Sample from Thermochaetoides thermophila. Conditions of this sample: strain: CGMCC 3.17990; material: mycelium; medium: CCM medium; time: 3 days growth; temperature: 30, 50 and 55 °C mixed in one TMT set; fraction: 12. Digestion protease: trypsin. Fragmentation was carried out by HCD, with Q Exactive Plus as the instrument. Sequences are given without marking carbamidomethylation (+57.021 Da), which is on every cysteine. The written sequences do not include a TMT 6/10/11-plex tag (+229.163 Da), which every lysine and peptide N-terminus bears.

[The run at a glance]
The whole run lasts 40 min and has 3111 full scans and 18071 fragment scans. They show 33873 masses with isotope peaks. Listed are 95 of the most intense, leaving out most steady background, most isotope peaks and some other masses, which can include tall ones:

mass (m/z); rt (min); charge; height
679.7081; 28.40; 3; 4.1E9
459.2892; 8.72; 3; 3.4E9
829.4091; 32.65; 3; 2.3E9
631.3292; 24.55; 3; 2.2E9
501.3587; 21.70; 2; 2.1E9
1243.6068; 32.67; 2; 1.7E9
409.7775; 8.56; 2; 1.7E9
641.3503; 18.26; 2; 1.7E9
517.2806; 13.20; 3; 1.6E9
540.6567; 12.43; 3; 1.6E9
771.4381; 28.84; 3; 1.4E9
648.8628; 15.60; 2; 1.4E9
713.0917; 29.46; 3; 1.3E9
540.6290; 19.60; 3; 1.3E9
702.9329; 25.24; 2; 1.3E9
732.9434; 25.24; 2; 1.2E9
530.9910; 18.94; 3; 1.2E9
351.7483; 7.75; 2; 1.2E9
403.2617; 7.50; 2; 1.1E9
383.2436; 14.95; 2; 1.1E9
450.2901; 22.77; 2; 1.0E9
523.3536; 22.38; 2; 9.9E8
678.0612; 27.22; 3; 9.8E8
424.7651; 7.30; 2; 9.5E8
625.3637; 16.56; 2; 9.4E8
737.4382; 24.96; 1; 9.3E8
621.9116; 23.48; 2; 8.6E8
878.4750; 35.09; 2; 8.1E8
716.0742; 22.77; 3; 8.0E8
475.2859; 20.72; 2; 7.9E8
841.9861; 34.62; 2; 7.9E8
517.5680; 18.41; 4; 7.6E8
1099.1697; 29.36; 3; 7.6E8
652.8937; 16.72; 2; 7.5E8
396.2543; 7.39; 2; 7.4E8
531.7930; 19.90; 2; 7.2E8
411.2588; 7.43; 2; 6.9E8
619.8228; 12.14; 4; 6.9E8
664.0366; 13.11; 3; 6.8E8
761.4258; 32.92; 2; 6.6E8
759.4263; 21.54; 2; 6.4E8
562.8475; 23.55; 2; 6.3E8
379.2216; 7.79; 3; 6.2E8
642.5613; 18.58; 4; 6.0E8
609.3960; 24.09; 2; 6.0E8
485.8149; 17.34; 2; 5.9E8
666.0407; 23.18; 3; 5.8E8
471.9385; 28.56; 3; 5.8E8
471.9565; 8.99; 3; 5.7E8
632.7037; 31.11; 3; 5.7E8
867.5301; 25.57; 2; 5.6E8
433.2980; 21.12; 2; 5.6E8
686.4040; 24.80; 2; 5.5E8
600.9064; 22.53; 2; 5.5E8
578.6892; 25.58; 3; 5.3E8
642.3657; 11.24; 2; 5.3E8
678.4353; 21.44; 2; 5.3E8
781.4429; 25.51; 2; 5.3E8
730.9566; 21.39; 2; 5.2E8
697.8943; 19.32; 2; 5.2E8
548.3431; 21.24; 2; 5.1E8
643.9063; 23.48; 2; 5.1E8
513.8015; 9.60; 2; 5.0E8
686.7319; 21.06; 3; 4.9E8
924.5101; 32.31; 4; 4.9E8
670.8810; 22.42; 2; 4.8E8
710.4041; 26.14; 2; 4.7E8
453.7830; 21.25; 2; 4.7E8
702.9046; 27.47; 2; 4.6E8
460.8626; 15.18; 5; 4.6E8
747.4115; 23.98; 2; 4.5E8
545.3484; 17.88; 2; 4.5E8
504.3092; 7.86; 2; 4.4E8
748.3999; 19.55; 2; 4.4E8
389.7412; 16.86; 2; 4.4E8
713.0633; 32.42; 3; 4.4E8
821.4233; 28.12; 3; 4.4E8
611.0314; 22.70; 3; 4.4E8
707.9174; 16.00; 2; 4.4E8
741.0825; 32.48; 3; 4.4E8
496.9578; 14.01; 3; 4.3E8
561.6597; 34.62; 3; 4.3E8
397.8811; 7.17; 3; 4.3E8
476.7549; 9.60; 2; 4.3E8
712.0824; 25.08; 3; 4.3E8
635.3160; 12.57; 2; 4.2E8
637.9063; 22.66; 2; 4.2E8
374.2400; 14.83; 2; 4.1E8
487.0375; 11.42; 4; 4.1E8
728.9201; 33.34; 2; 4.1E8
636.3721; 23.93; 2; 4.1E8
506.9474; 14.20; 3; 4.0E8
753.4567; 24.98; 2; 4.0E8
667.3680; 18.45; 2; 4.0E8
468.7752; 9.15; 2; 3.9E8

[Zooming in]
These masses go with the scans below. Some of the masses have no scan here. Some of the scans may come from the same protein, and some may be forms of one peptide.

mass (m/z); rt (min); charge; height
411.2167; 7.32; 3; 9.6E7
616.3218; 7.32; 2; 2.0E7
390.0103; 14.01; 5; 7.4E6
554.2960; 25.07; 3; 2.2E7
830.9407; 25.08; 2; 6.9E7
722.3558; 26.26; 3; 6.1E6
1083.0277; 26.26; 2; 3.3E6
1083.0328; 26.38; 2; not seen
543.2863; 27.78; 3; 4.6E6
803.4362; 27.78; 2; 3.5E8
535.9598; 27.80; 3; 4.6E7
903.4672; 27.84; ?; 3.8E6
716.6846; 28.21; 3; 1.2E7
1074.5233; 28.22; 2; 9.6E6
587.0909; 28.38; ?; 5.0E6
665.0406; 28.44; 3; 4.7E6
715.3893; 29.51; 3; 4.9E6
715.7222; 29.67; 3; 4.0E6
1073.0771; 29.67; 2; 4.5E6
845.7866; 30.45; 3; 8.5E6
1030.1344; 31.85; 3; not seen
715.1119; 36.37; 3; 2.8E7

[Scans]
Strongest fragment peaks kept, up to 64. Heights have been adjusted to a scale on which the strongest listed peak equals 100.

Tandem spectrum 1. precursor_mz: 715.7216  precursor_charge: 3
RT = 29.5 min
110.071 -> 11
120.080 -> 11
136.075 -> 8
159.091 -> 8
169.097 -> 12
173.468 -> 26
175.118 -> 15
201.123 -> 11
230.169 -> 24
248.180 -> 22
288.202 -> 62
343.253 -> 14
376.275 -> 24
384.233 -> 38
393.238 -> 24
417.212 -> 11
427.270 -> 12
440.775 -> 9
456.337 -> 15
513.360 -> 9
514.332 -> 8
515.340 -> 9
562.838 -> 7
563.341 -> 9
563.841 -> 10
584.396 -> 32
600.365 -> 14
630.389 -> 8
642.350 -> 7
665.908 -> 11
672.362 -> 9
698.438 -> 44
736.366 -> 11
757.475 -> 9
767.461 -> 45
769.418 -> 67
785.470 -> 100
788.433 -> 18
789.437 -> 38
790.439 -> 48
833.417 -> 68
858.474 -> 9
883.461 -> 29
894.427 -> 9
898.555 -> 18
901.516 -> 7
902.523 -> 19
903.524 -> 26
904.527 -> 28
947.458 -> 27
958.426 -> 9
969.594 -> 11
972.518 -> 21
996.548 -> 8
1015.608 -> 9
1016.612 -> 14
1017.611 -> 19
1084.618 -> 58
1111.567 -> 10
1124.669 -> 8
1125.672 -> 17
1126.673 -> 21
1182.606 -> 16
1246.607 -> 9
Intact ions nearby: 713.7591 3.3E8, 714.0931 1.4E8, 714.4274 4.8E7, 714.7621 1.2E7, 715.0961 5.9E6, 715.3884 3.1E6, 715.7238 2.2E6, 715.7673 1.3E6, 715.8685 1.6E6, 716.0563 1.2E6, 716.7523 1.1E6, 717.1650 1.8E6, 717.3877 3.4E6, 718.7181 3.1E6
Leading candidate: LIGANSIADLNPSM[Oxidation]VDIR with an M+1 precursor
Reliability: almost certain
Protein: L-lactate dehydrogenase (cytochrome) (CTHT_0032370, G0S561, Chaetomium thermophilum)
Assignments: {"785.470": "b(6)", "833.417": "y(7)", "769.418": "y(7)-CH4SO", "288.202": "y(2)", "1084.618": "b(9)", "767.461": "b(6)-H2O", "698.438": "b(5)", "584.396": "b(4)", "883.461": "y(8)-CH4SO", "947.458": "y(8)", "230.169": "tag ion", "898.555": "b(7)", "1182.606": "y(11)-CH4SO", "456.337": "b(2)", "175.118": "y(1)", "343.253": "b(1)", "969.594": "b(8)", "417.212": "y(7)^2", "736.366": "y(6)", "201.123": "int. SI", "1111.567": "y(10)-CH4SO", "757.475": "a(6)", "1246.607": "y(11)", "672.362": "y(6)-CH4SO", "513.360": "b(3)", "996.548": "y(9)-CH4SO"}

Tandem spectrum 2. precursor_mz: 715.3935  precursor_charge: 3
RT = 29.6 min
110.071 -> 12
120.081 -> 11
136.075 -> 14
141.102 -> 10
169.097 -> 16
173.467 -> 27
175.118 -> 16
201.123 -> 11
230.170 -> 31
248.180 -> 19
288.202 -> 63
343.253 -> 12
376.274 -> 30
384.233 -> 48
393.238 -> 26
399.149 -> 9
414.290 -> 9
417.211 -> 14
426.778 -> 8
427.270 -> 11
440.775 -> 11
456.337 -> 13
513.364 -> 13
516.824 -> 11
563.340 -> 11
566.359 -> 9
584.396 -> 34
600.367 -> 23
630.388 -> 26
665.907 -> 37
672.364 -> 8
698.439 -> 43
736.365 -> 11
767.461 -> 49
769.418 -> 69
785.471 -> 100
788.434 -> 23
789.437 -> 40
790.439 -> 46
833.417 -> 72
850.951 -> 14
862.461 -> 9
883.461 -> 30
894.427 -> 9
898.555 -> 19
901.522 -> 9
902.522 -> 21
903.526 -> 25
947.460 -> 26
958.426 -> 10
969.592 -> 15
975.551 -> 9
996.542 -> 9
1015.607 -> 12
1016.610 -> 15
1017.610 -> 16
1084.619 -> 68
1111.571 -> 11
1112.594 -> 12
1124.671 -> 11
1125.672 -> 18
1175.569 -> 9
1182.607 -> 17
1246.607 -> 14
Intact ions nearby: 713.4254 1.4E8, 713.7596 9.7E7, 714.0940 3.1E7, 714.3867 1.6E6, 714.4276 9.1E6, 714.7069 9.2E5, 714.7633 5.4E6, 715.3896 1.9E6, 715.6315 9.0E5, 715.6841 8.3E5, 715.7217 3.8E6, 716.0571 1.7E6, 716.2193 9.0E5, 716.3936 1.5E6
Leading candidate: LIGANSIADLNPSM[Oxidation]VDIR
Reliability: highly likely
Protein: L-lactate dehydrogenase (cytochrome) (CTHT_0032370, G0S561, Chaetomium thermophilum)
Assignments: {"785.471": "b(6)", "833.417": "y(7)", "769.418": "y(7)-CH4SO", "1084.619": "b(9)", "288.202": "y(2)", "767.461": "b(6)-H2O", "698.439": "b(5)", "584.396": "b(4)", "230.170": "tag ion", "883.461": "y(8)-CH4SO", "947.460": "y(8)", "898.555": "b(7)", "1182.607": "y(11)-CH4SO", "175.118": "y(1)", "969.592": "b(8)", "1246.607": "y(11)", "417.211": "y(7)^2", "456.337": "b(2)", "513.364": "b(3)", "343.253": "b(1)", "736.365": "y(6)", "1111.571": "y(10)-CH4SO", "201.123": "int. SI", "1175.569": "y(10)", "996.542": "y(9)-CH4SO", "672.364": "y(6)-CH4SO"}

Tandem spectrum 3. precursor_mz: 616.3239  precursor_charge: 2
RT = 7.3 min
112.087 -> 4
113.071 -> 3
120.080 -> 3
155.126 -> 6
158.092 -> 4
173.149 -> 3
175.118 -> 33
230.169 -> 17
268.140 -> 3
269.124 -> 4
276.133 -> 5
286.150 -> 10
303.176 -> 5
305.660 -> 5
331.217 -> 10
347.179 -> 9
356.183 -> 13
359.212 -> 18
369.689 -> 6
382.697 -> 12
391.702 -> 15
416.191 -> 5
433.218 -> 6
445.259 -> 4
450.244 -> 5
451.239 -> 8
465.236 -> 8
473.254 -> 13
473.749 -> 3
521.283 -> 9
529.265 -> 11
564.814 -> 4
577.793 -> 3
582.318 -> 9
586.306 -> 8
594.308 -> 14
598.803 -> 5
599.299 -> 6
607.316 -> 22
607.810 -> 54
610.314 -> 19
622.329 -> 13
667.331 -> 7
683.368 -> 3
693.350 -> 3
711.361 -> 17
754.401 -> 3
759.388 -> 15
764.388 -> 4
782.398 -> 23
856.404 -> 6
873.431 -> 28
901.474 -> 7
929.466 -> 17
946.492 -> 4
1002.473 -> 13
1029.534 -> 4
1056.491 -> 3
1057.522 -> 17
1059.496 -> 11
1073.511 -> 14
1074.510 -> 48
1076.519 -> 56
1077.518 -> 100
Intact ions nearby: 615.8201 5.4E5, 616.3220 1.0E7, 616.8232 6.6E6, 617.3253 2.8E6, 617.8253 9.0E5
Leading candidate: ENHTAFQR
Reliability: almost certain
Protein: L-lactate dehydrogenase (cytochrome) (CTHT_0032370, G0S561, Chaetomium thermophilum)
Assignments: {"607.810": "parent-NH3^2", "175.118": "y(1)", "873.431": "y(7)", "782.398": "b(5)", "607.316": "parent-H2O^2", "610.314": "b(3)", "359.212": "b(1)", "929.466": "b(6)", "711.361": "b(4)", "1057.522": "b(7)", "230.169": "tag ion", "391.702": "b(5)^2", "759.388": "y(6)", "473.254": "b(2)", "356.183": "b(4)^2", "622.329": "y(5)", "382.697": "b(5)-H2O^2", "529.265": "b(7)^2", "331.217": "a(1)", "286.150": "y(2)-NH3", "582.318": "a(3)", "521.283": "y(4)", "347.179": "b(4)-H2O^2", "465.236": "b(6)^2", "901.474": "a(6)", "433.218": "y(3)-NH3", "856.404": "y(7)-NH3", "276.133": "int. FQ", "450.244": "y(3)", "303.176": "y(2)", "112.087": "immonium R-NH3", "445.259": "a(2)", "764.388": "b(5)-H2O", "158.092": "y(1)-NH3", "1029.534": "a(7)", "120.080": "immonium F", "693.350": "b(4)-H2O", "754.401": "a(5)", "683.368": "a(4)"}

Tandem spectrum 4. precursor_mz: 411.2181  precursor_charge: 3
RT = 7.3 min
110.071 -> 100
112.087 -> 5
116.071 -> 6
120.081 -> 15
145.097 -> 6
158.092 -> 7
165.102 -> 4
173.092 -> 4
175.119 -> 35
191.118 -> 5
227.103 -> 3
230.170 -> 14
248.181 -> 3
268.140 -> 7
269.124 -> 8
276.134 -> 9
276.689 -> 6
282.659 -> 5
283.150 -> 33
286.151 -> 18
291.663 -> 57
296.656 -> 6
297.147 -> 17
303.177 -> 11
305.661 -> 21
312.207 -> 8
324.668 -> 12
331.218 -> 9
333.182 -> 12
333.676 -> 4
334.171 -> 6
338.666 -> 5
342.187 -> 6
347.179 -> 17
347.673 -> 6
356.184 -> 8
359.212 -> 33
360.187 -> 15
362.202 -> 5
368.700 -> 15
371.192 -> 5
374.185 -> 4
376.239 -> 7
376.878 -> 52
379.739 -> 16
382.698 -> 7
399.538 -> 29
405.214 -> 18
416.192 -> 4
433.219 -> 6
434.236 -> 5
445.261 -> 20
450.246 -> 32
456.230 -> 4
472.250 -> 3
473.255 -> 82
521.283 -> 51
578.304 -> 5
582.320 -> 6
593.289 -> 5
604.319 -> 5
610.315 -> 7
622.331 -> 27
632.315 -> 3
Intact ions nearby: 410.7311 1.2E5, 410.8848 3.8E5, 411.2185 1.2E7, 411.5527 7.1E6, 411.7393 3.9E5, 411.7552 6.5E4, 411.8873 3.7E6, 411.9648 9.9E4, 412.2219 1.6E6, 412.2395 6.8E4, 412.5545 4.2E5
The same neutral mass as scan 3, in a different charge state and at about the same time. Shared peaks include scan 3's b(2), b(3), b(4)^2, y(1), y(2), y(3), y(4) and y(5).
Leading candidate: ENHTAFQR
Reliability: almost certain
Protein: L-lactate dehydrogenase (cytochrome) (CTHT_0032370, G0S561, Chaetomium thermophilum)
Assignments: {"110.071": "immonium H", "473.255": "b(2)", "521.283": "y(4)", "175.119": "y(1)", "359.212": "b(1)", "450.246": "y(3)", "622.331": "y(5)", "305.661": "b(3)^2", "445.261": "a(2)", "405.214": "parent-H2O^3", "286.151": "y(2)-NH3", "297.147": "b(3)-NH3^2", "347.179": "b(4)-H2O^2", "120.081": "immonium F", "230.170": "tag ion", "303.177": "y(2)", "331.218": "a(1)", "276.134": "int. FQ", "356.184": "b(4)^2", "158.092": "y(1)-NH3", "382.698": "b(5)-H2O^2", "610.315": "b(3)", "582.320": "a(3)", "433.219": "y(3)-NH3", "145.097": "int. TA-CO", "296.656": "b(3)-H2O^2", "347.673": "b(4)-NH3^2", "371.192": "y(6)-H2O^2", "593.289": "b(3)-NH3", "112.087": "immonium R-NH3", "604.319": "y(5)-H2O", "456.230": "b(2)-NH3", "173.092": "int. TA"}

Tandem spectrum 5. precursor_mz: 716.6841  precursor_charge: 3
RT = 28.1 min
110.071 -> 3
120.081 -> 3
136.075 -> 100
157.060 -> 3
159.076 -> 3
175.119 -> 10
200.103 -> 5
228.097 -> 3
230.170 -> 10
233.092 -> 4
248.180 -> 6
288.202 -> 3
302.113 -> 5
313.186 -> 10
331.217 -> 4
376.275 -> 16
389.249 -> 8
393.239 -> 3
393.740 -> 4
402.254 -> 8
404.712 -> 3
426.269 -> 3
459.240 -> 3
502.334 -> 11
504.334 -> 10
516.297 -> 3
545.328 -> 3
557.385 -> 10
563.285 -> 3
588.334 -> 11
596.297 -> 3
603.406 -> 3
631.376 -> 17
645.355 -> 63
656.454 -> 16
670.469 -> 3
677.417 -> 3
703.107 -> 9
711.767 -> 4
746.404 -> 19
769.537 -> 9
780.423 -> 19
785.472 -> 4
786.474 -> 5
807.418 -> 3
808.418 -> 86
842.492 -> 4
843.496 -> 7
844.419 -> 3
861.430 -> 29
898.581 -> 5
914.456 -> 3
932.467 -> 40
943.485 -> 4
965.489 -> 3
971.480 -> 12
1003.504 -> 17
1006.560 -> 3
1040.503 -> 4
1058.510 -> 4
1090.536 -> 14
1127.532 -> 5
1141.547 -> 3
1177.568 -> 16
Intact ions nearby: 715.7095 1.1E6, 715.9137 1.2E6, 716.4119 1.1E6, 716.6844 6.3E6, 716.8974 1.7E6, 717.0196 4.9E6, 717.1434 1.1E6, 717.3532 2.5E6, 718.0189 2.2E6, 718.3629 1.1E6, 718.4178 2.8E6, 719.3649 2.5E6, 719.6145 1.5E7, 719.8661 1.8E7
Leading candidate: TAWGYYSSAADDEITLR
Reliability: almost certain
Protein: L-lactate dehydrogenase (cytochrome) (CTHT_0032370, G0S561, Chaetomium thermophilum)
Assignments: {"136.075": "immonium Y", "808.418": "b(5)", "645.355": "b(4)", "932.467": "y(8)", "861.430": "y(7)", "780.423": "a(5)", "746.404": "y(6)", "1003.504": "y(9)", "631.376": "y(5)", "1177.568": "y(11)", "1090.536": "y(10)", "971.480": "b(6)", "588.334": "b(3)", "502.334": "y(4)", "175.119": "y(1)", "230.170": "tag ion", "402.254": "b(2)", "389.249": "y(3)", "1127.532": "b(8)-H2O", "331.217": "b(1)", "943.485": "a(6)", "1058.510": "b(7)", "1040.503": "b(7)-H2O", "159.076": "int. SA", "288.202": "y(2)", "914.456": "y(8)-H2O"}

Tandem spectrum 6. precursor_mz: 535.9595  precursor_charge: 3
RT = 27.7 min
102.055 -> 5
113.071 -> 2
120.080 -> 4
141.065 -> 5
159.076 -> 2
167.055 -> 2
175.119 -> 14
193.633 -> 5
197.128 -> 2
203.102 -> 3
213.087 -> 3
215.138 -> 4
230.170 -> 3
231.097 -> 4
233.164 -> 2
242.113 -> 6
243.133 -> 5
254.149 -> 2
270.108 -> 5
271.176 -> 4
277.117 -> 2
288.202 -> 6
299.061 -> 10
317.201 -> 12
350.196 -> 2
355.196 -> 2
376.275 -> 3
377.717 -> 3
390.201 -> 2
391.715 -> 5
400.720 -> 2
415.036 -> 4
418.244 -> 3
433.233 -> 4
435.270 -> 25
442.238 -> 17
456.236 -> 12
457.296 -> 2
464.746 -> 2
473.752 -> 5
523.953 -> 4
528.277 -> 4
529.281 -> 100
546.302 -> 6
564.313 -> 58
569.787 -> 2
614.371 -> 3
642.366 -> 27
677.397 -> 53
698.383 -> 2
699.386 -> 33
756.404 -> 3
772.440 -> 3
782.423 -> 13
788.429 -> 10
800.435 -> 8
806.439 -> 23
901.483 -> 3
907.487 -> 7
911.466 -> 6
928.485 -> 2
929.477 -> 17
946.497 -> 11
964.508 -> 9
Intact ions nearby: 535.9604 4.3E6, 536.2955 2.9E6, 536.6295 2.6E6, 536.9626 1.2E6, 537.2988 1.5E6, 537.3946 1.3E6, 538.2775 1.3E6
Leading candidate: SPDLGTEIEFIR
Reliability: almost certain
Protein: Putative thij/pfpi family protein (CTHT_0002180, G0RZ96, Chaetomium thermophilum)
Assignments: {"529.281": "b(3)", "564.313": "y(4)", "677.397": "y(5)", "699.386": "b(5)", "642.366": "b(4)", "435.270": "y(3)", "806.439": "y(6)", "929.477": "b(7)", "175.119": "y(1)", "782.423": "b(6)-H2O", "317.201": "b(1)", "946.497": "y(8)-H2O", "788.429": "y(6)-H2O", "964.508": "y(8)", "800.435": "b(6)", "907.487": "y(7)", "288.202": "y(2)", "911.466": "b(7)-H2O", "546.302": "y(4)-H2O", "473.752": "y(8)-H2O^2", "102.055": "immonium E", "243.133": "int. EI", "141.065": "int. GT-H2O", "271.176": "y(2)-NH3", "120.080": "immonium F", "215.138": "int. EI-CO", "231.097": "int. TE", "230.170": "tag ion", "213.087": "int. PD", "418.244": "y(3)-NH3", "203.102": "int. TE-CO", "772.440": "a(6)", "901.483": "a(7)", "614.371": "a(4)", "159.076": "int. GT", "277.117": "int. EF", "390.201": "int. IEF"}

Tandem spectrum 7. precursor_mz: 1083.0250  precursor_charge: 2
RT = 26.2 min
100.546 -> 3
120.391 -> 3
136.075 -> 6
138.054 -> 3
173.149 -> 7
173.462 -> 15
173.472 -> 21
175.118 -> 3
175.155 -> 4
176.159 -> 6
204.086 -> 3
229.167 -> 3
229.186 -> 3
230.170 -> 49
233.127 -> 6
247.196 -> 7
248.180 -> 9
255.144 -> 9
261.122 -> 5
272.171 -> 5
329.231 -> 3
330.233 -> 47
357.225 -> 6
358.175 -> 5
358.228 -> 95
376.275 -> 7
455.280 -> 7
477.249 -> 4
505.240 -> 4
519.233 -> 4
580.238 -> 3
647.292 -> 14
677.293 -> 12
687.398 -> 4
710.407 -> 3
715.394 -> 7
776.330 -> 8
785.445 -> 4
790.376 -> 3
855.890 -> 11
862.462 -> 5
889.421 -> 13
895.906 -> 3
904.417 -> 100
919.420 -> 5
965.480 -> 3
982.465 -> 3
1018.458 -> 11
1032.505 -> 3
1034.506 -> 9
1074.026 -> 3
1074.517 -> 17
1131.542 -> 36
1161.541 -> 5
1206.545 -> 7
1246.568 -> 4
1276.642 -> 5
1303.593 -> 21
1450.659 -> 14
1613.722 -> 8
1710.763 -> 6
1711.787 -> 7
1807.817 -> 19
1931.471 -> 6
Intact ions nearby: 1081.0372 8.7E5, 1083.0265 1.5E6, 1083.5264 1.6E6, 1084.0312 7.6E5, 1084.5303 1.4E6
Leading candidate: QPPYFGDIELEQSCPR
Reliability: almost certain
Protein: NmrA-like domain-containing protein (CTHT_0062230, G0SE31, Chaetomium thermophilum)
Assignments: {"904.417": "y(15)^2", "358.228": "b(1)", "230.170": "tag ion", "330.233": "a(1)", "1131.542": "y(9)", "1303.593": "y(11)", "1807.817": "y(15)", "1074.517": "parent-NH3^2", "1450.659": "y(12)", "647.292": "y(5)", "889.421": "y(7)", "677.293": "int. PPYFGD", "1018.458": "y(8)", "855.890": "y(14)^2", "1034.506": "b(7)", "255.144": "y(2)-NH3", "1613.722": "y(13)", "776.330": "y(6)", "455.280": "b(2)", "715.394": "b(4)", "1710.763": "y(14)", "233.127": "int. PY-CO", "136.075": "immonium Y", "261.122": "int. PY", "862.462": "b(5)", "272.171": "y(2)", "358.175": "int. PPY", "1276.642": "b(9)", "519.233": "y(4)", "505.240": "int. PPYF", "687.398": "a(4)", "1246.568": "y(10)", "175.118": "y(1)", "895.906": "y(15)-NH3^2", "580.238": "int. PYFGD", "1074.026": "parent-H2O^2"}

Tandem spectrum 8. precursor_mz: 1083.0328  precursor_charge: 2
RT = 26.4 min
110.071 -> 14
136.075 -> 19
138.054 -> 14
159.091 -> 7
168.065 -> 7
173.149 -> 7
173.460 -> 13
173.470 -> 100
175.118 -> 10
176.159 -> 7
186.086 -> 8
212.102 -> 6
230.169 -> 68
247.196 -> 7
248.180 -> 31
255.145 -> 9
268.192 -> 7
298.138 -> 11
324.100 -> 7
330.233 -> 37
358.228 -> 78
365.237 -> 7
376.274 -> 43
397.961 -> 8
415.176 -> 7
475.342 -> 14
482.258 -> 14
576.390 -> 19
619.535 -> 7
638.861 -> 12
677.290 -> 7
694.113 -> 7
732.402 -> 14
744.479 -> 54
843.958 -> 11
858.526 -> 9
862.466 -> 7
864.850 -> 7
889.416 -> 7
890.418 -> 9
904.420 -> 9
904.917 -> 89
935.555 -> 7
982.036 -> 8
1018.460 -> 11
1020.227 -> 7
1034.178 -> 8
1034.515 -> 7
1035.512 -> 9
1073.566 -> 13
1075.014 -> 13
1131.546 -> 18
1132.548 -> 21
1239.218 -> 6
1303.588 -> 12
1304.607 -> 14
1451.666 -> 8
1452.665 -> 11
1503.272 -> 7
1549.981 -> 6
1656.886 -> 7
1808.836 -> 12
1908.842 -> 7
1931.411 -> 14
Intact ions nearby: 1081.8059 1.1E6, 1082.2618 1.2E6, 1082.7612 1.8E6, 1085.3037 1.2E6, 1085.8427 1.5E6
The same precursor as scan 7 and at about the same time. The peaks in common include that scan's b(5), b(7), y(1), y(7), y(8), y(9), y(11) and y(15)^2.
Leading candidate: QPPYFGDIELEQSCPR
Reliability: highly likely
Protein: NmrA-like domain-containing protein (CTHT_0062230, G0SE31, Chaetomium thermophilum)
Assignments: {"358.228": "b(1)", "230.169": "tag ion", "330.233": "a(1)", "1132.548": "y(9) isotope", "136.075": "immonium Y", "1131.546": "y(9)", "1303.588": "y(11)", "1018.460": "y(8)", "175.118": "y(1)", "255.145": "y(2)-NH3", "904.420": "y(15)^2", "1035.512": "b(7) isotope", "862.466": "b(5)", "1034.515": "b(7)", "677.290": "int. PPYFGD", "889.416": "y(7)", "415.176": "y(3)-NH3"}

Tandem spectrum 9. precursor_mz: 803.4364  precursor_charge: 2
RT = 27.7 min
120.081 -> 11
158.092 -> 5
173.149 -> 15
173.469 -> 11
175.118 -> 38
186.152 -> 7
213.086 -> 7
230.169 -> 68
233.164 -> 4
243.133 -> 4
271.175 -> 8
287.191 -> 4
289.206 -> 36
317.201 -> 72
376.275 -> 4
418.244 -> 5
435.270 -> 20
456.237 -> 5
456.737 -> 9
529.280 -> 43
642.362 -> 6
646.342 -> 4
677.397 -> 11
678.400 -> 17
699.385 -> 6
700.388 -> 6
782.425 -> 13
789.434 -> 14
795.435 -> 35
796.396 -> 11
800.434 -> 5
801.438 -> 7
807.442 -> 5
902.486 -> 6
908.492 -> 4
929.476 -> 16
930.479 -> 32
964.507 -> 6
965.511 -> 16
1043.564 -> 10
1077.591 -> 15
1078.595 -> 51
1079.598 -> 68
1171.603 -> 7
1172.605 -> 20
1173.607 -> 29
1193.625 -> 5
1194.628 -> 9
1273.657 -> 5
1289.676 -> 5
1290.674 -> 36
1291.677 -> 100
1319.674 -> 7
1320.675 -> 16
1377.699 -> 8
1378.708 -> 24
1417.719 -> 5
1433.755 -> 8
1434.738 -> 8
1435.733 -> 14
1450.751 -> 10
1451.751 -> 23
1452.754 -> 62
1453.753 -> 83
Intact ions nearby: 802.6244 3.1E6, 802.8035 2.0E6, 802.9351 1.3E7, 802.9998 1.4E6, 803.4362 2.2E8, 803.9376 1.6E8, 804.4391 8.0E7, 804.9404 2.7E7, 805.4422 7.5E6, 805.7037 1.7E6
Same neutral mass as scan 6, at another charge and at about the same time. Recurring here: that scan's b(4), b(5), b(6), b(7), y(1), y(3), y(5) and y(8).
Leading candidate: SPDLGTEIEFIR
Reliability: almost certain
Protein: Putative thij/pfpi family protein (CTHT_0002180, G0RZ96, Chaetomium thermophilum)
Assignments: {"317.201": "b(1)", "230.169": "tag ion", "529.280": "b(3)", "175.118": "y(1)", "289.206": "a(1)", "435.270": "y(3)", "929.476": "b(7)", "1077.591": "y(9)", "782.425": "b(6)-H2O", "677.397": "y(5)", "120.081": "immonium F", "271.175": "y(2)-NH3", "1171.603": "b(9)", "964.507": "y(8)", "699.385": "b(5)", "642.362": "b(4)", "800.434": "b(6)", "1289.676": "y(11)", "418.244": "y(3)-NH3", "158.092": "y(1)-NH3"}

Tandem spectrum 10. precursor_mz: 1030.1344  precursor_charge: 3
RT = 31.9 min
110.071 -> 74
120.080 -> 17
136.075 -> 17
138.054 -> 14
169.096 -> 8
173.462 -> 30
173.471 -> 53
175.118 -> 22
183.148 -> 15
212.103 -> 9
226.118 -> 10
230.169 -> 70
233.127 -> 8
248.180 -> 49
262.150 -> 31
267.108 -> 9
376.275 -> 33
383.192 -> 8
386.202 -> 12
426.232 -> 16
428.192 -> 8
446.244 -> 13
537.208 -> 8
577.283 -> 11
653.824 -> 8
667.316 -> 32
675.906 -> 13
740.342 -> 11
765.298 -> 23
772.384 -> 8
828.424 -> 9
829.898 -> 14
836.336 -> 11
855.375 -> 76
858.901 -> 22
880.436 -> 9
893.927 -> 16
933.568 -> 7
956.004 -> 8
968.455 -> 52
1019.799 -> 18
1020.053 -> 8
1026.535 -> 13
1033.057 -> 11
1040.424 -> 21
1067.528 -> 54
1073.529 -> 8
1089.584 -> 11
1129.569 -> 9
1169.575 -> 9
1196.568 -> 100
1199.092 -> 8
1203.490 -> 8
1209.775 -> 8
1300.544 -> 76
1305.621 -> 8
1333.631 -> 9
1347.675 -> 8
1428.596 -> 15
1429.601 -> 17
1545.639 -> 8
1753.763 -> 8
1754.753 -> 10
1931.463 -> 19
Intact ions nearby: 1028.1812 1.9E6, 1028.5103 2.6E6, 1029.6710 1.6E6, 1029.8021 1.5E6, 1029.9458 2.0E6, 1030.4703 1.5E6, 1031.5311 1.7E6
Leading candidate: TDMYDLVEHPLDGAPYGFAPMCDSR with an M+2 precursor
Reliability: almost certain
Protein: UDP-glucose-glycoprotein glucosyltransferase-like protein (CTHT_0048990, G0SB58, Chaetomium thermophilum)
Assignments: {"1196.568": "b(8)", "855.375": "b(5)", "1300.544": "y(11)", "110.071": "immonium H", "230.169": "tag ion", "1067.528": "b(7)", "968.455": "b(6)", "667.316": "b(9)^2", "262.150": "y(2)", "765.298": "y(6)", "175.118": "y(1)", "1040.424": "y(9)", "136.075": "immonium Y", "120.080": "immonium F", "1429.601": "y(13) isotope", "893.927": "b(14)^2", "1428.596": "y(13)", "829.898": "b(12)^2", "446.244": "b(2)", "836.336": "y(7)", "740.342": "b(4)", "577.283": "b(3)", "1754.753": "y(16) isotope", "226.118": "int. GAP", "1333.631": "b(9)", "267.108": "int. EH", "169.096": "int. AP", "1753.763": "y(16)", "537.208": "y(4)", "383.192": "int. PLDG", "772.384": "b(11)^2", "1203.490": "y(10)"}

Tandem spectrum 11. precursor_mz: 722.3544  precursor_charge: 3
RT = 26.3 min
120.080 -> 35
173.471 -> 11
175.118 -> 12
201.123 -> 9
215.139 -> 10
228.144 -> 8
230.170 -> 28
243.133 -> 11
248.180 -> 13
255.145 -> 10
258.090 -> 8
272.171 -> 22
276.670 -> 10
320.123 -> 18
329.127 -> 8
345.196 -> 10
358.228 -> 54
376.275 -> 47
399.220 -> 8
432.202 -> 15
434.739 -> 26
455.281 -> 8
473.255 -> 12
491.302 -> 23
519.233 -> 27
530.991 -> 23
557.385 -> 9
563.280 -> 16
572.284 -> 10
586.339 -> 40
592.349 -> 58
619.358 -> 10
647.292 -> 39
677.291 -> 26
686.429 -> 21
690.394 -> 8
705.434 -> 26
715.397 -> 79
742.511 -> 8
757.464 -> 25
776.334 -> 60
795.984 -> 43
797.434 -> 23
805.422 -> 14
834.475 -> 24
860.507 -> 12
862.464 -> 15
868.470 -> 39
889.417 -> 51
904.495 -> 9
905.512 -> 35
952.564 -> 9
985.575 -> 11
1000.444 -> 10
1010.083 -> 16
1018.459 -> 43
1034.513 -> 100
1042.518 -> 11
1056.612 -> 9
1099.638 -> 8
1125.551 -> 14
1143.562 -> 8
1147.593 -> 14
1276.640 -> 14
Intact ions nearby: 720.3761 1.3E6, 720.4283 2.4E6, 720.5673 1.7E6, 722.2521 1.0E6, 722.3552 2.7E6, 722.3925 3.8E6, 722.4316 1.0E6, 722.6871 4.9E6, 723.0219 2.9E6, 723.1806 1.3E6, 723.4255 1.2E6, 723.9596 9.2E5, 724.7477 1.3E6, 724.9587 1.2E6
Same neutral mass as scan 7, at another charge and at about the same time. Shared peaks include scan 7's b(9), y(1), y(2), y(4), y(5), y(6), y(7) and y(8).
Leading candidate: QPPYFGDIELEQSCPR
Reliability: almost certain
Protein: NmrA-like domain-containing protein (CTHT_0062230, G0SE31, Chaetomium thermophilum)
Assignments: {"1034.513": "b(7)", "715.397": "b(4)", "776.334": "y(6)", "358.228": "b(1)", "889.417": "y(7)", "1018.459": "y(8)", "647.292": "y(5)", "120.080": "immonium F", "230.170": "tag ion", "519.233": "y(4)", "677.291": "int. PPYFGD", "834.475": "a(5)", "272.171": "y(2)", "320.123": "int. FGD", "862.464": "b(5)", "432.202": "y(3)", "1147.593": "b(8)", "1276.640": "b(9)", "175.118": "y(1)", "243.133": "int. IE", "255.145": "y(2)-NH3", "215.139": "int. IE-CO", "1000.444": "y(8)-H2O", "258.090": "int. CP", "455.281": "b(2)"}

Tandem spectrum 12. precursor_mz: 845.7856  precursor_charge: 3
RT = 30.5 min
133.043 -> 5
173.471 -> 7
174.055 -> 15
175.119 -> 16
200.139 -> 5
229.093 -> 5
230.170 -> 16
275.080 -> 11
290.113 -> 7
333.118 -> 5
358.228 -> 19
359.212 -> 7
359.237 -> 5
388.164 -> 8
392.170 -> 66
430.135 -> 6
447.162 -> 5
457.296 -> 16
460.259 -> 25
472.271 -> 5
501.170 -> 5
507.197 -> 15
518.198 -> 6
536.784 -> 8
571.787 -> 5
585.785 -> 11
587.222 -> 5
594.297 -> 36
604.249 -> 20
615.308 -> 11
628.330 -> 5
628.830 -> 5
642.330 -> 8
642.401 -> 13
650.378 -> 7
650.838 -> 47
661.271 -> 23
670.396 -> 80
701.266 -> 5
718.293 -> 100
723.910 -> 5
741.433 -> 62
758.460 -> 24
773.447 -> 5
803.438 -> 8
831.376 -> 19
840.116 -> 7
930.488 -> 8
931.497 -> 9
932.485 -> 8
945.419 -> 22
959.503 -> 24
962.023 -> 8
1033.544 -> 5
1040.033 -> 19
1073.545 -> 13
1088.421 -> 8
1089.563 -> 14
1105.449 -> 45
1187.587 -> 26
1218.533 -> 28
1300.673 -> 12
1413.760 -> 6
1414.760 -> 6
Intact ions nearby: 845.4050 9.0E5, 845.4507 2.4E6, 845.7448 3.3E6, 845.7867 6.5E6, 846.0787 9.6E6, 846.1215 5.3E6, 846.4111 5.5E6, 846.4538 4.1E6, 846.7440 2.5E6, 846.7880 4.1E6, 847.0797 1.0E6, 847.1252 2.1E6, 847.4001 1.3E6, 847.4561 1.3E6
Leading candidate: QVPEWTKYDEEIAELAR
Reliability: highly likely
Protein: UDP-glucose-glycoprotein glucosyltransferase-like protein (CTHT_0048990, G0SB58, Chaetomium thermophilum)
Assignments: {"1040.033": "y(15)^2", "358.228": "b(1)", "457.296": "b(2)", "175.119": "y(1)", "230.170": "tag ion", "1089.563": "y(16)^2", "931.497": "y(8) isotope", "803.438": "b(9)^2", "932.485": "b(11)^2", "930.488": "y(8)", "840.116": "parent-NH3^3", "359.237": "y(3)"}

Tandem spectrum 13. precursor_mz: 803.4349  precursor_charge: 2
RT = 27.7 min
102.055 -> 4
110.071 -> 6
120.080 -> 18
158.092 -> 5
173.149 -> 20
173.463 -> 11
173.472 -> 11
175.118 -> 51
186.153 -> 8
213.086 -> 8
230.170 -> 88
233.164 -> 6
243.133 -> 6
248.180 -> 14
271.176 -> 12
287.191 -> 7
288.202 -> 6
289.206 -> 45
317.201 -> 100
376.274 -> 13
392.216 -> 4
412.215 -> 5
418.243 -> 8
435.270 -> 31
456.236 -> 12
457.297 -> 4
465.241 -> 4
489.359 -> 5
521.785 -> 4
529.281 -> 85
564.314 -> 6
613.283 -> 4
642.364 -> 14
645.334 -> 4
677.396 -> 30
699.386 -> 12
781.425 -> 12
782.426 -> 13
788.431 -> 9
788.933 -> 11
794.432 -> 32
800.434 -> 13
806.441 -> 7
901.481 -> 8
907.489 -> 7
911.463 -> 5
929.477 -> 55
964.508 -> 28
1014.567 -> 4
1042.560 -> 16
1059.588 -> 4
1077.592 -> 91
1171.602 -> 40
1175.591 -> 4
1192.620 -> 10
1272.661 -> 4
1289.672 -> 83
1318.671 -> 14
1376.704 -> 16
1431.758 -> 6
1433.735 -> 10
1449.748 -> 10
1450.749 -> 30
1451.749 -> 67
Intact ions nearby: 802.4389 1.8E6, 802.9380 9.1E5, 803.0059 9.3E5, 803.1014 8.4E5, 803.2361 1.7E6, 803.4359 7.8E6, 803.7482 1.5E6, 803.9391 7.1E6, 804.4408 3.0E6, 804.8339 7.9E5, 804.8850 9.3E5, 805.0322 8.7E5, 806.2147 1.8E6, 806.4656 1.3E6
Same neutral mass as scan 6, at another charge and at about the same time. Shared peaks include scan 6's y(1), y(2), y(3), y(4), y(5), y(6), y(7) and y(8).
Leading candidate: SPDLGTEIEFIR
Reliability: almost certain
Protein: Putative thij/pfpi family protein (CTHT_0002180, G0RZ96, Chaetomium thermophilum)
Assignments: {"317.201": "b(1)", "1077.592": "y(9)", "230.170": "tag ion", "529.281": "b(3)", "1289.672": "y(11)", "929.477": "b(7)", "175.118": "y(1)", "289.206": "a(1)", "1171.602": "b(9)", "794.432": "parent-H2O^2", "435.270": "y(3)", "677.396": "y(5)", "964.508": "y(8)", "120.080": "immonium F", "1042.560": "b(8)", "1318.671": "b(10)", "642.364": "b(4)", "782.426": "b(6)-H2O", "800.434": "b(6)", "699.386": "b(5)", "271.176": "y(2)-NH3", "1192.620": "y(10)", "788.431": "y(6)-H2O", "418.243": "y(3)-NH3", "901.481": "a(7)", "213.086": "int. PD", "907.489": "y(7)", "806.441": "y(6)", "288.202": "y(2)", "564.314": "y(4)", "243.133": "int. EI", "1431.758": "b(11)", "158.092": "y(1)-NH3", "911.463": "b(7)-H2O", "1059.588": "y(9)-H2O", "613.283": "int. PDLGTE", "1175.591": "y(10)-NH3", "645.334": "y(11)^2", "102.055": "immonium E", "1014.567": "a(8)"}

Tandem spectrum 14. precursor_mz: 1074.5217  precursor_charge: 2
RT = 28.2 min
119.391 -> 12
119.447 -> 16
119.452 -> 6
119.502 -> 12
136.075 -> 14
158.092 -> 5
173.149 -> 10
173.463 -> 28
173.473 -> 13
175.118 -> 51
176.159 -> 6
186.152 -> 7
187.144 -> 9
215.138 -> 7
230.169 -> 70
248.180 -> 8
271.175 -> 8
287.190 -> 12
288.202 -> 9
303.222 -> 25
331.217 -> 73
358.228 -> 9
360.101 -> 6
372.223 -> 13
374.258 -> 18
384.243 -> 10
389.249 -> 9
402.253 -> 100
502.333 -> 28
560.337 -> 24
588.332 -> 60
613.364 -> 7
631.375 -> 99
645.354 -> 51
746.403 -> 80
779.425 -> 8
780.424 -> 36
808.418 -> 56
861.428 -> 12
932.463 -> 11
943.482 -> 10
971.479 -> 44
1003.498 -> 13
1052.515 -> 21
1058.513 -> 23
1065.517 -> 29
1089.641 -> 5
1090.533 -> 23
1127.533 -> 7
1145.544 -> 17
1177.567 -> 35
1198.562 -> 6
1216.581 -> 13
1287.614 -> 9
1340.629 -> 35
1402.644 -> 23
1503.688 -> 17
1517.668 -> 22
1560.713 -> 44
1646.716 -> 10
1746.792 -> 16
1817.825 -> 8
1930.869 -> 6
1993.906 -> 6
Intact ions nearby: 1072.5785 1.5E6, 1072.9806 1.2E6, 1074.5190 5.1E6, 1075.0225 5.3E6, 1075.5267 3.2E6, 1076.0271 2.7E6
The same neutral mass as scan 5, in a different charge state and at about the same time. Recurring here: that scan's y(4), y(5), y(6), y(7), y(8), y(9), y(10) and y(11).
Leading candidate: TAWGYYSSAADDEITLR
Reliability: almost certain
Protein: L-lactate dehydrogenase (cytochrome) (CTHT_0032370, G0S561, Chaetomium thermophilum)
Assignments: {"402.253": "b(2)", "631.375": "y(5)", "746.403": "y(6)", "331.217": "b(1)", "230.169": "tag ion", "588.332": "b(3)", "808.418": "b(5)", "175.118": "y(1)", "645.354": "b(4)", "1560.713": "y(14)", "971.479": "b(6)", "780.424": "a(5)", "1340.629": "y(12)", "1177.567": "y(11)", "1065.517": "parent-H2O^2", "502.333": "y(4)", "303.222": "a(1)", "560.337": "a(3)", "1058.513": "b(7)", "1090.533": "y(10)", "1402.644": "b(11)", "1517.668": "b(12)", "374.258": "a(2)", "1503.688": "y(13)", "1145.544": "b(8)", "1746.792": "y(15)", "136.075": "immonium Y", "372.223": "y(3)-NH3", "1216.581": "b(9)", "1003.498": "y(9)", "861.428": "y(7)", "932.463": "y(8)", "1646.716": "b(13)", "384.243": "b(2)-H2O", "943.482": "a(6)", "187.144": "int. IT-CO", "1287.614": "b(10)", "389.249": "y(3)", "288.202": "y(2)", "1817.825": "y(16)", "271.175": "y(2)-NH3", "613.364": "y(5)-H2O", "215.138": "int. IT", "1127.533": "b(8)-H2O", "1198.562": "b(9)-H2O", "360.101": "int. DDE", "158.092": "y(1)-NH3"}

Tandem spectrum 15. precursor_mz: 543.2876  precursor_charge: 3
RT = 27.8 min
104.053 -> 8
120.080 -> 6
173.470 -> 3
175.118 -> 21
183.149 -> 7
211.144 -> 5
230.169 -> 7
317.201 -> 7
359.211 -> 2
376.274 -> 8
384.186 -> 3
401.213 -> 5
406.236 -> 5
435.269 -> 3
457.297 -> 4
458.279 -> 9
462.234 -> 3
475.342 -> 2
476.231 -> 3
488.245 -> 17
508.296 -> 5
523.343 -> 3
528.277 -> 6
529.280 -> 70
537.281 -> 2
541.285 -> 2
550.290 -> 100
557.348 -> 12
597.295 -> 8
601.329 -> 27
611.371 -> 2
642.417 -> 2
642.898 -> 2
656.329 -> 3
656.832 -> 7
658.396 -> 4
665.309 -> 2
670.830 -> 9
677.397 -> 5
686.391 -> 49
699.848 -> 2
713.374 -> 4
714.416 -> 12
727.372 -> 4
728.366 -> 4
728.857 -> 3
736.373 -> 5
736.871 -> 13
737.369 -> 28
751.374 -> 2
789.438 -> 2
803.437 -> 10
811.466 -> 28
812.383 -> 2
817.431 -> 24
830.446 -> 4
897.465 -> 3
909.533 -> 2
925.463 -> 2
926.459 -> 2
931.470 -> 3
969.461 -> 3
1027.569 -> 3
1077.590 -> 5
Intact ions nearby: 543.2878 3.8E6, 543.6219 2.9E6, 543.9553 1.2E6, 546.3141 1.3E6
Leading candidate: SPDLGTEIEFIR, carrying a sodium ion in place of a proton (+21.982 Da) at an undetermined site
Reliability: less likely
Protein: Putative thij/pfpi family protein (CTHT_0002180, G0RZ96, Chaetomium thermophilum), if the peptide is right
Assignments: {"550.290": "y(9)^2", "529.280": "b(3)", "175.118": "y(1)", "317.201": "b(1)", "230.169": "tag ion", "120.080": "immonium F", "677.397": "y(5)", "656.329": "y(11)^2", "969.461": "y(8)-NH3", "435.269": "y(3)", "537.281": "parent-H2O^3", "541.285": "y(9)-H2O^2"}

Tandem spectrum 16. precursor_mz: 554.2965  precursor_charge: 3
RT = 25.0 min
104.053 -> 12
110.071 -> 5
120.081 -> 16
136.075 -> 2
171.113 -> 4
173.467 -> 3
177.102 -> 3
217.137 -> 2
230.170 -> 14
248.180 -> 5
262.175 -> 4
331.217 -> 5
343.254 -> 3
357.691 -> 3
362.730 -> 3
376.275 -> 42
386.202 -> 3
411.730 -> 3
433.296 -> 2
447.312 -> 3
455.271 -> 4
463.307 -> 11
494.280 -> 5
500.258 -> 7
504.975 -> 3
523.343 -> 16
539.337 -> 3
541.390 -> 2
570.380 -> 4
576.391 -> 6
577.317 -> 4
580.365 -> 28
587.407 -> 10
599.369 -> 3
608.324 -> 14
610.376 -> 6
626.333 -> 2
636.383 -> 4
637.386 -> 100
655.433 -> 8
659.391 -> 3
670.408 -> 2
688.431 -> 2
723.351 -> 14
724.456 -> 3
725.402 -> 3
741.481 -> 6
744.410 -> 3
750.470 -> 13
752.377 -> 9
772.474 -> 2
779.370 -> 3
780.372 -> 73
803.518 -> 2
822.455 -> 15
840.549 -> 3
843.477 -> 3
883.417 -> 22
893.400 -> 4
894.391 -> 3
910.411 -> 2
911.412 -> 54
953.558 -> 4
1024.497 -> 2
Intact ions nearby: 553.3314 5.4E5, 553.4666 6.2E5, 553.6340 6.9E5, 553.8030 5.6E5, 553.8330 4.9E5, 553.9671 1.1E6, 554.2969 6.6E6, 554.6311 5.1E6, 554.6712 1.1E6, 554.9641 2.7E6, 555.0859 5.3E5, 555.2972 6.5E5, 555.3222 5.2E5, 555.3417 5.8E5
Leading candidate: TYNN[Deamidated]GMLGGFK
Reliability: almost certain
Protein: Putative mitochondrial phosphate carrier protein (CTHT_0005820, G0RY88, Chaetomium thermophilum)
Assignments: {"637.386": "y(4)", "780.372": "b(5)", "911.412": "b(6)", "376.275": "y(1)", "580.365": "y(3)", "883.417": "a(6)", "120.081": "immonium F", "523.343": "y(2)", "723.351": "b(4)", "230.170": "tag ion", "608.324": "b(3)", "750.470": "y(5)", "104.053": "immonium M", "752.377": "a(5)", "494.280": "b(2)", "331.217": "b(1)", "262.175": "y(2)^2", "893.400": "b(6)-H2O", "171.113": "int. LG", "894.391": "b(6)-NH3", "136.075": "immonium Y", "1024.497": "b(7)"}

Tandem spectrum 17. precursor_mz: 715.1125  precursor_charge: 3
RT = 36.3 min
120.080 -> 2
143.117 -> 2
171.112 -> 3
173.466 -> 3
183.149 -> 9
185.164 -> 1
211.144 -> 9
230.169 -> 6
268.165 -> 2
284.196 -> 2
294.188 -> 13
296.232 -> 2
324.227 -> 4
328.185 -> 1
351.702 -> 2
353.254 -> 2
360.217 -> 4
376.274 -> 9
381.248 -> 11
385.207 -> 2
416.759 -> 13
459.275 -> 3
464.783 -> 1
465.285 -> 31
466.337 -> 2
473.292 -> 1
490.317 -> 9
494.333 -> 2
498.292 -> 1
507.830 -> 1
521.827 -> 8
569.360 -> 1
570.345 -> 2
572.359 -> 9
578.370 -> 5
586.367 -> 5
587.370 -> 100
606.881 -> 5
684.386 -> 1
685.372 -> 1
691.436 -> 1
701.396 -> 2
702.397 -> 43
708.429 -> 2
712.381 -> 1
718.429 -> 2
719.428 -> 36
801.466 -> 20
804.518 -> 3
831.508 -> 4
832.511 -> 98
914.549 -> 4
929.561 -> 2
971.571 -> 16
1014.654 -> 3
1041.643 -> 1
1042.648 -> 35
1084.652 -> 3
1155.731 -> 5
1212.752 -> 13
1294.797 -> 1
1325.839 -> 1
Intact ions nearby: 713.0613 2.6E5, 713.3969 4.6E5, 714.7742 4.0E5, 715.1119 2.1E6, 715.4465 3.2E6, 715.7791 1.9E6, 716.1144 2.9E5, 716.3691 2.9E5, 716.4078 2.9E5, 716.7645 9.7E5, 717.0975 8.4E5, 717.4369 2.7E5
Leading candidate: unassigned

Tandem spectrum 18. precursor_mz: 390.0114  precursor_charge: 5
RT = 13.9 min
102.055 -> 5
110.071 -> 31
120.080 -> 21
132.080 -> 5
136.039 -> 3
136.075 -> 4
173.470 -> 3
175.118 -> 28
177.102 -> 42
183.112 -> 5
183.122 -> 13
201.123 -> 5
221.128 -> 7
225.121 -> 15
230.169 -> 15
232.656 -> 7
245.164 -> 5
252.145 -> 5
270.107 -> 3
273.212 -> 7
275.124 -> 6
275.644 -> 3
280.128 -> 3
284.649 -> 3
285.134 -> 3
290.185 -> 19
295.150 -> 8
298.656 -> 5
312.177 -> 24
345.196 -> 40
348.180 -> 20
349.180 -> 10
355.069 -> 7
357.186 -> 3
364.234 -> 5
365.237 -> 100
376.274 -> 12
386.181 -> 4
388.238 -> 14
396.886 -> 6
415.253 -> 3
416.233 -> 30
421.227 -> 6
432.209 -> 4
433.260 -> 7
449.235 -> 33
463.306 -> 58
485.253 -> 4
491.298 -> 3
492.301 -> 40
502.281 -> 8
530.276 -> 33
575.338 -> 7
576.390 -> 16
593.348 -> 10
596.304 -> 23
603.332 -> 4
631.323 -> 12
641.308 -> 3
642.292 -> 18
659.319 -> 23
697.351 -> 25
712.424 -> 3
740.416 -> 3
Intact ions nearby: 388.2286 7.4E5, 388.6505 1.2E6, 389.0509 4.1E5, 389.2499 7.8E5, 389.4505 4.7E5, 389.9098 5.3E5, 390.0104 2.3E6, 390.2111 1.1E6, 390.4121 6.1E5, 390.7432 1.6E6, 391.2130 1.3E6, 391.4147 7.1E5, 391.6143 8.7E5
Leading candidate: no peptide assigned

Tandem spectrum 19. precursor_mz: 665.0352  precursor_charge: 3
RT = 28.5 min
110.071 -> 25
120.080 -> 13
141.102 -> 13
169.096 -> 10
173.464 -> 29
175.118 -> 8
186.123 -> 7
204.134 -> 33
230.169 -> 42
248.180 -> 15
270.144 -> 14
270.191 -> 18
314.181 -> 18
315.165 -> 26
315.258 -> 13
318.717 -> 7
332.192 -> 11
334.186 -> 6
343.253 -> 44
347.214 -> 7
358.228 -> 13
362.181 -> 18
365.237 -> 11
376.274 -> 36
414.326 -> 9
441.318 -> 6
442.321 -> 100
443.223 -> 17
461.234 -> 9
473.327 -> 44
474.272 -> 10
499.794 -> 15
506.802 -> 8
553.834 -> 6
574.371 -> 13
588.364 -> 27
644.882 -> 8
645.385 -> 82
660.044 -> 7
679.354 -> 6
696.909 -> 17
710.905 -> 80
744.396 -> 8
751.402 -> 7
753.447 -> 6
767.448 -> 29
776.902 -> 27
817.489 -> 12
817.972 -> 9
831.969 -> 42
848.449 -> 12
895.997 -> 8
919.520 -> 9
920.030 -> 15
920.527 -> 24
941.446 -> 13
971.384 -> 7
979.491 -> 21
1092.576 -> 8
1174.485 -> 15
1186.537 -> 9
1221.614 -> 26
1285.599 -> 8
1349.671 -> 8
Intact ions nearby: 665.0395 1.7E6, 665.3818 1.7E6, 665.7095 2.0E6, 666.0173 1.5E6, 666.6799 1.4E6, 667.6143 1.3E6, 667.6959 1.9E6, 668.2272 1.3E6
Leading candidate: no confident match

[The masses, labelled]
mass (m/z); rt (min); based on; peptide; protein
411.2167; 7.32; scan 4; ENHTAFQR; L-lactate dehydrogenase (cytochrome) (G0S561)
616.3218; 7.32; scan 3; ENHTAFQR; L-lactate dehydrogenase (cytochrome) (G0S561)
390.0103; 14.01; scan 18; unlabelled; -
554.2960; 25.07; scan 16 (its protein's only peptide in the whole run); TYNN[Deamidated]GMLGGFK; Putative mitochondrial phosphate carrier protein (G0RY88) (rests on one peptide)
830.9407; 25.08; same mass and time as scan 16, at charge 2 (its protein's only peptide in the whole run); TYNN[Deamidated]GMLGGFK; Putative mitochondrial phosphate carrier protein (G0RY88) (rests on one peptide)
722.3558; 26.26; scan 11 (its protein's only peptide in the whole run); QPPYFGDIELEQSCPR; NmrA-like domain-containing protein (G0SE31) (rests on one peptide)
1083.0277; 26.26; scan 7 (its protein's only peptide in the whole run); QPPYFGDIELEQSCPR; NmrA-like domain-containing protein (G0SE31) (rests on one peptide)
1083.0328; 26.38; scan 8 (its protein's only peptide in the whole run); QPPYFGDIELEQSCPR; NmrA-like domain-containing protein (G0SE31) (rests on one peptide)
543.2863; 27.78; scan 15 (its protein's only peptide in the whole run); SPDLGTEIEFIR, carrying a sodium ion in place of a proton (+21.982 Da) at an undetermined site (only a guess); Putative thij/pfpi family protein (G0RZ96), if the peptide is right (rests on one peptide)
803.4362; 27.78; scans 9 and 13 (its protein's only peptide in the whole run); SPDLGTEIEFIR; Putative thij/pfpi family protein (G0RZ96) (rests on one peptide)
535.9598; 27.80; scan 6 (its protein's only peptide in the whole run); SPDLGTEIEFIR; Putative thij/pfpi family protein (G0RZ96) (rests on one peptide)
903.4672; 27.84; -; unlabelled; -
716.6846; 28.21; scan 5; TAWGYYSSAADDEITLR; L-lactate dehydrogenase (cytochrome) (G0S561)
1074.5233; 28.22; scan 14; TAWGYYSSAADDEITLR; L-lactate dehydrogenase (cytochrome) (G0S561)
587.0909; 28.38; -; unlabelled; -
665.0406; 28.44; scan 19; unlabelled; -
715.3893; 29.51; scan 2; LIGANSIADLNPSM[Oxidation]VDIR; L-lactate dehydrogenase (cytochrome) (G0S561)
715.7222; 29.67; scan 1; LIGANSIADLNPSM[Oxidation]VDIR with an M+1 precursor; L-lactate dehydrogenase (cytochrome) (G0S561)
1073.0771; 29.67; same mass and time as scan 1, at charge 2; LIGANSIADLNPSM[Oxidation]VDIR with an M+1 precursor; L-lactate dehydrogenase (cytochrome) (G0S561)
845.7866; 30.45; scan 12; QVPEWTKYDEEIAELAR; UDP-glucose-glycoprotein glucosyltransferase-like protein (G0SB58)
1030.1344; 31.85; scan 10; TDMYDLVEHPLDGAPYGFAPMCDSR with an M+2 precursor; UDP-glucose-glycoprotein glucosyltransferase-like protein (G0SB58)
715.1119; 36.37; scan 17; unlabelled; -

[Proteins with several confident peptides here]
- Scans 1, 2, 3, 4, 5 and 14: 3 peptides of L-lactate dehydrogenase (cytochrome) (CTHT_0032370, G0S561, Chaetomium thermophilum). These scans cover residues 126-150 and 445-462 of its 498 residues.
- Scans 10 and 12: 2 peptides of UDP-glucose-glycoprotein glucosyltransferase-like protein (CTHT_0048990, G0SB58, Chaetomium thermophilum). These scans cover residues 1309-1333 and 1453-1469 of its 1509 residues.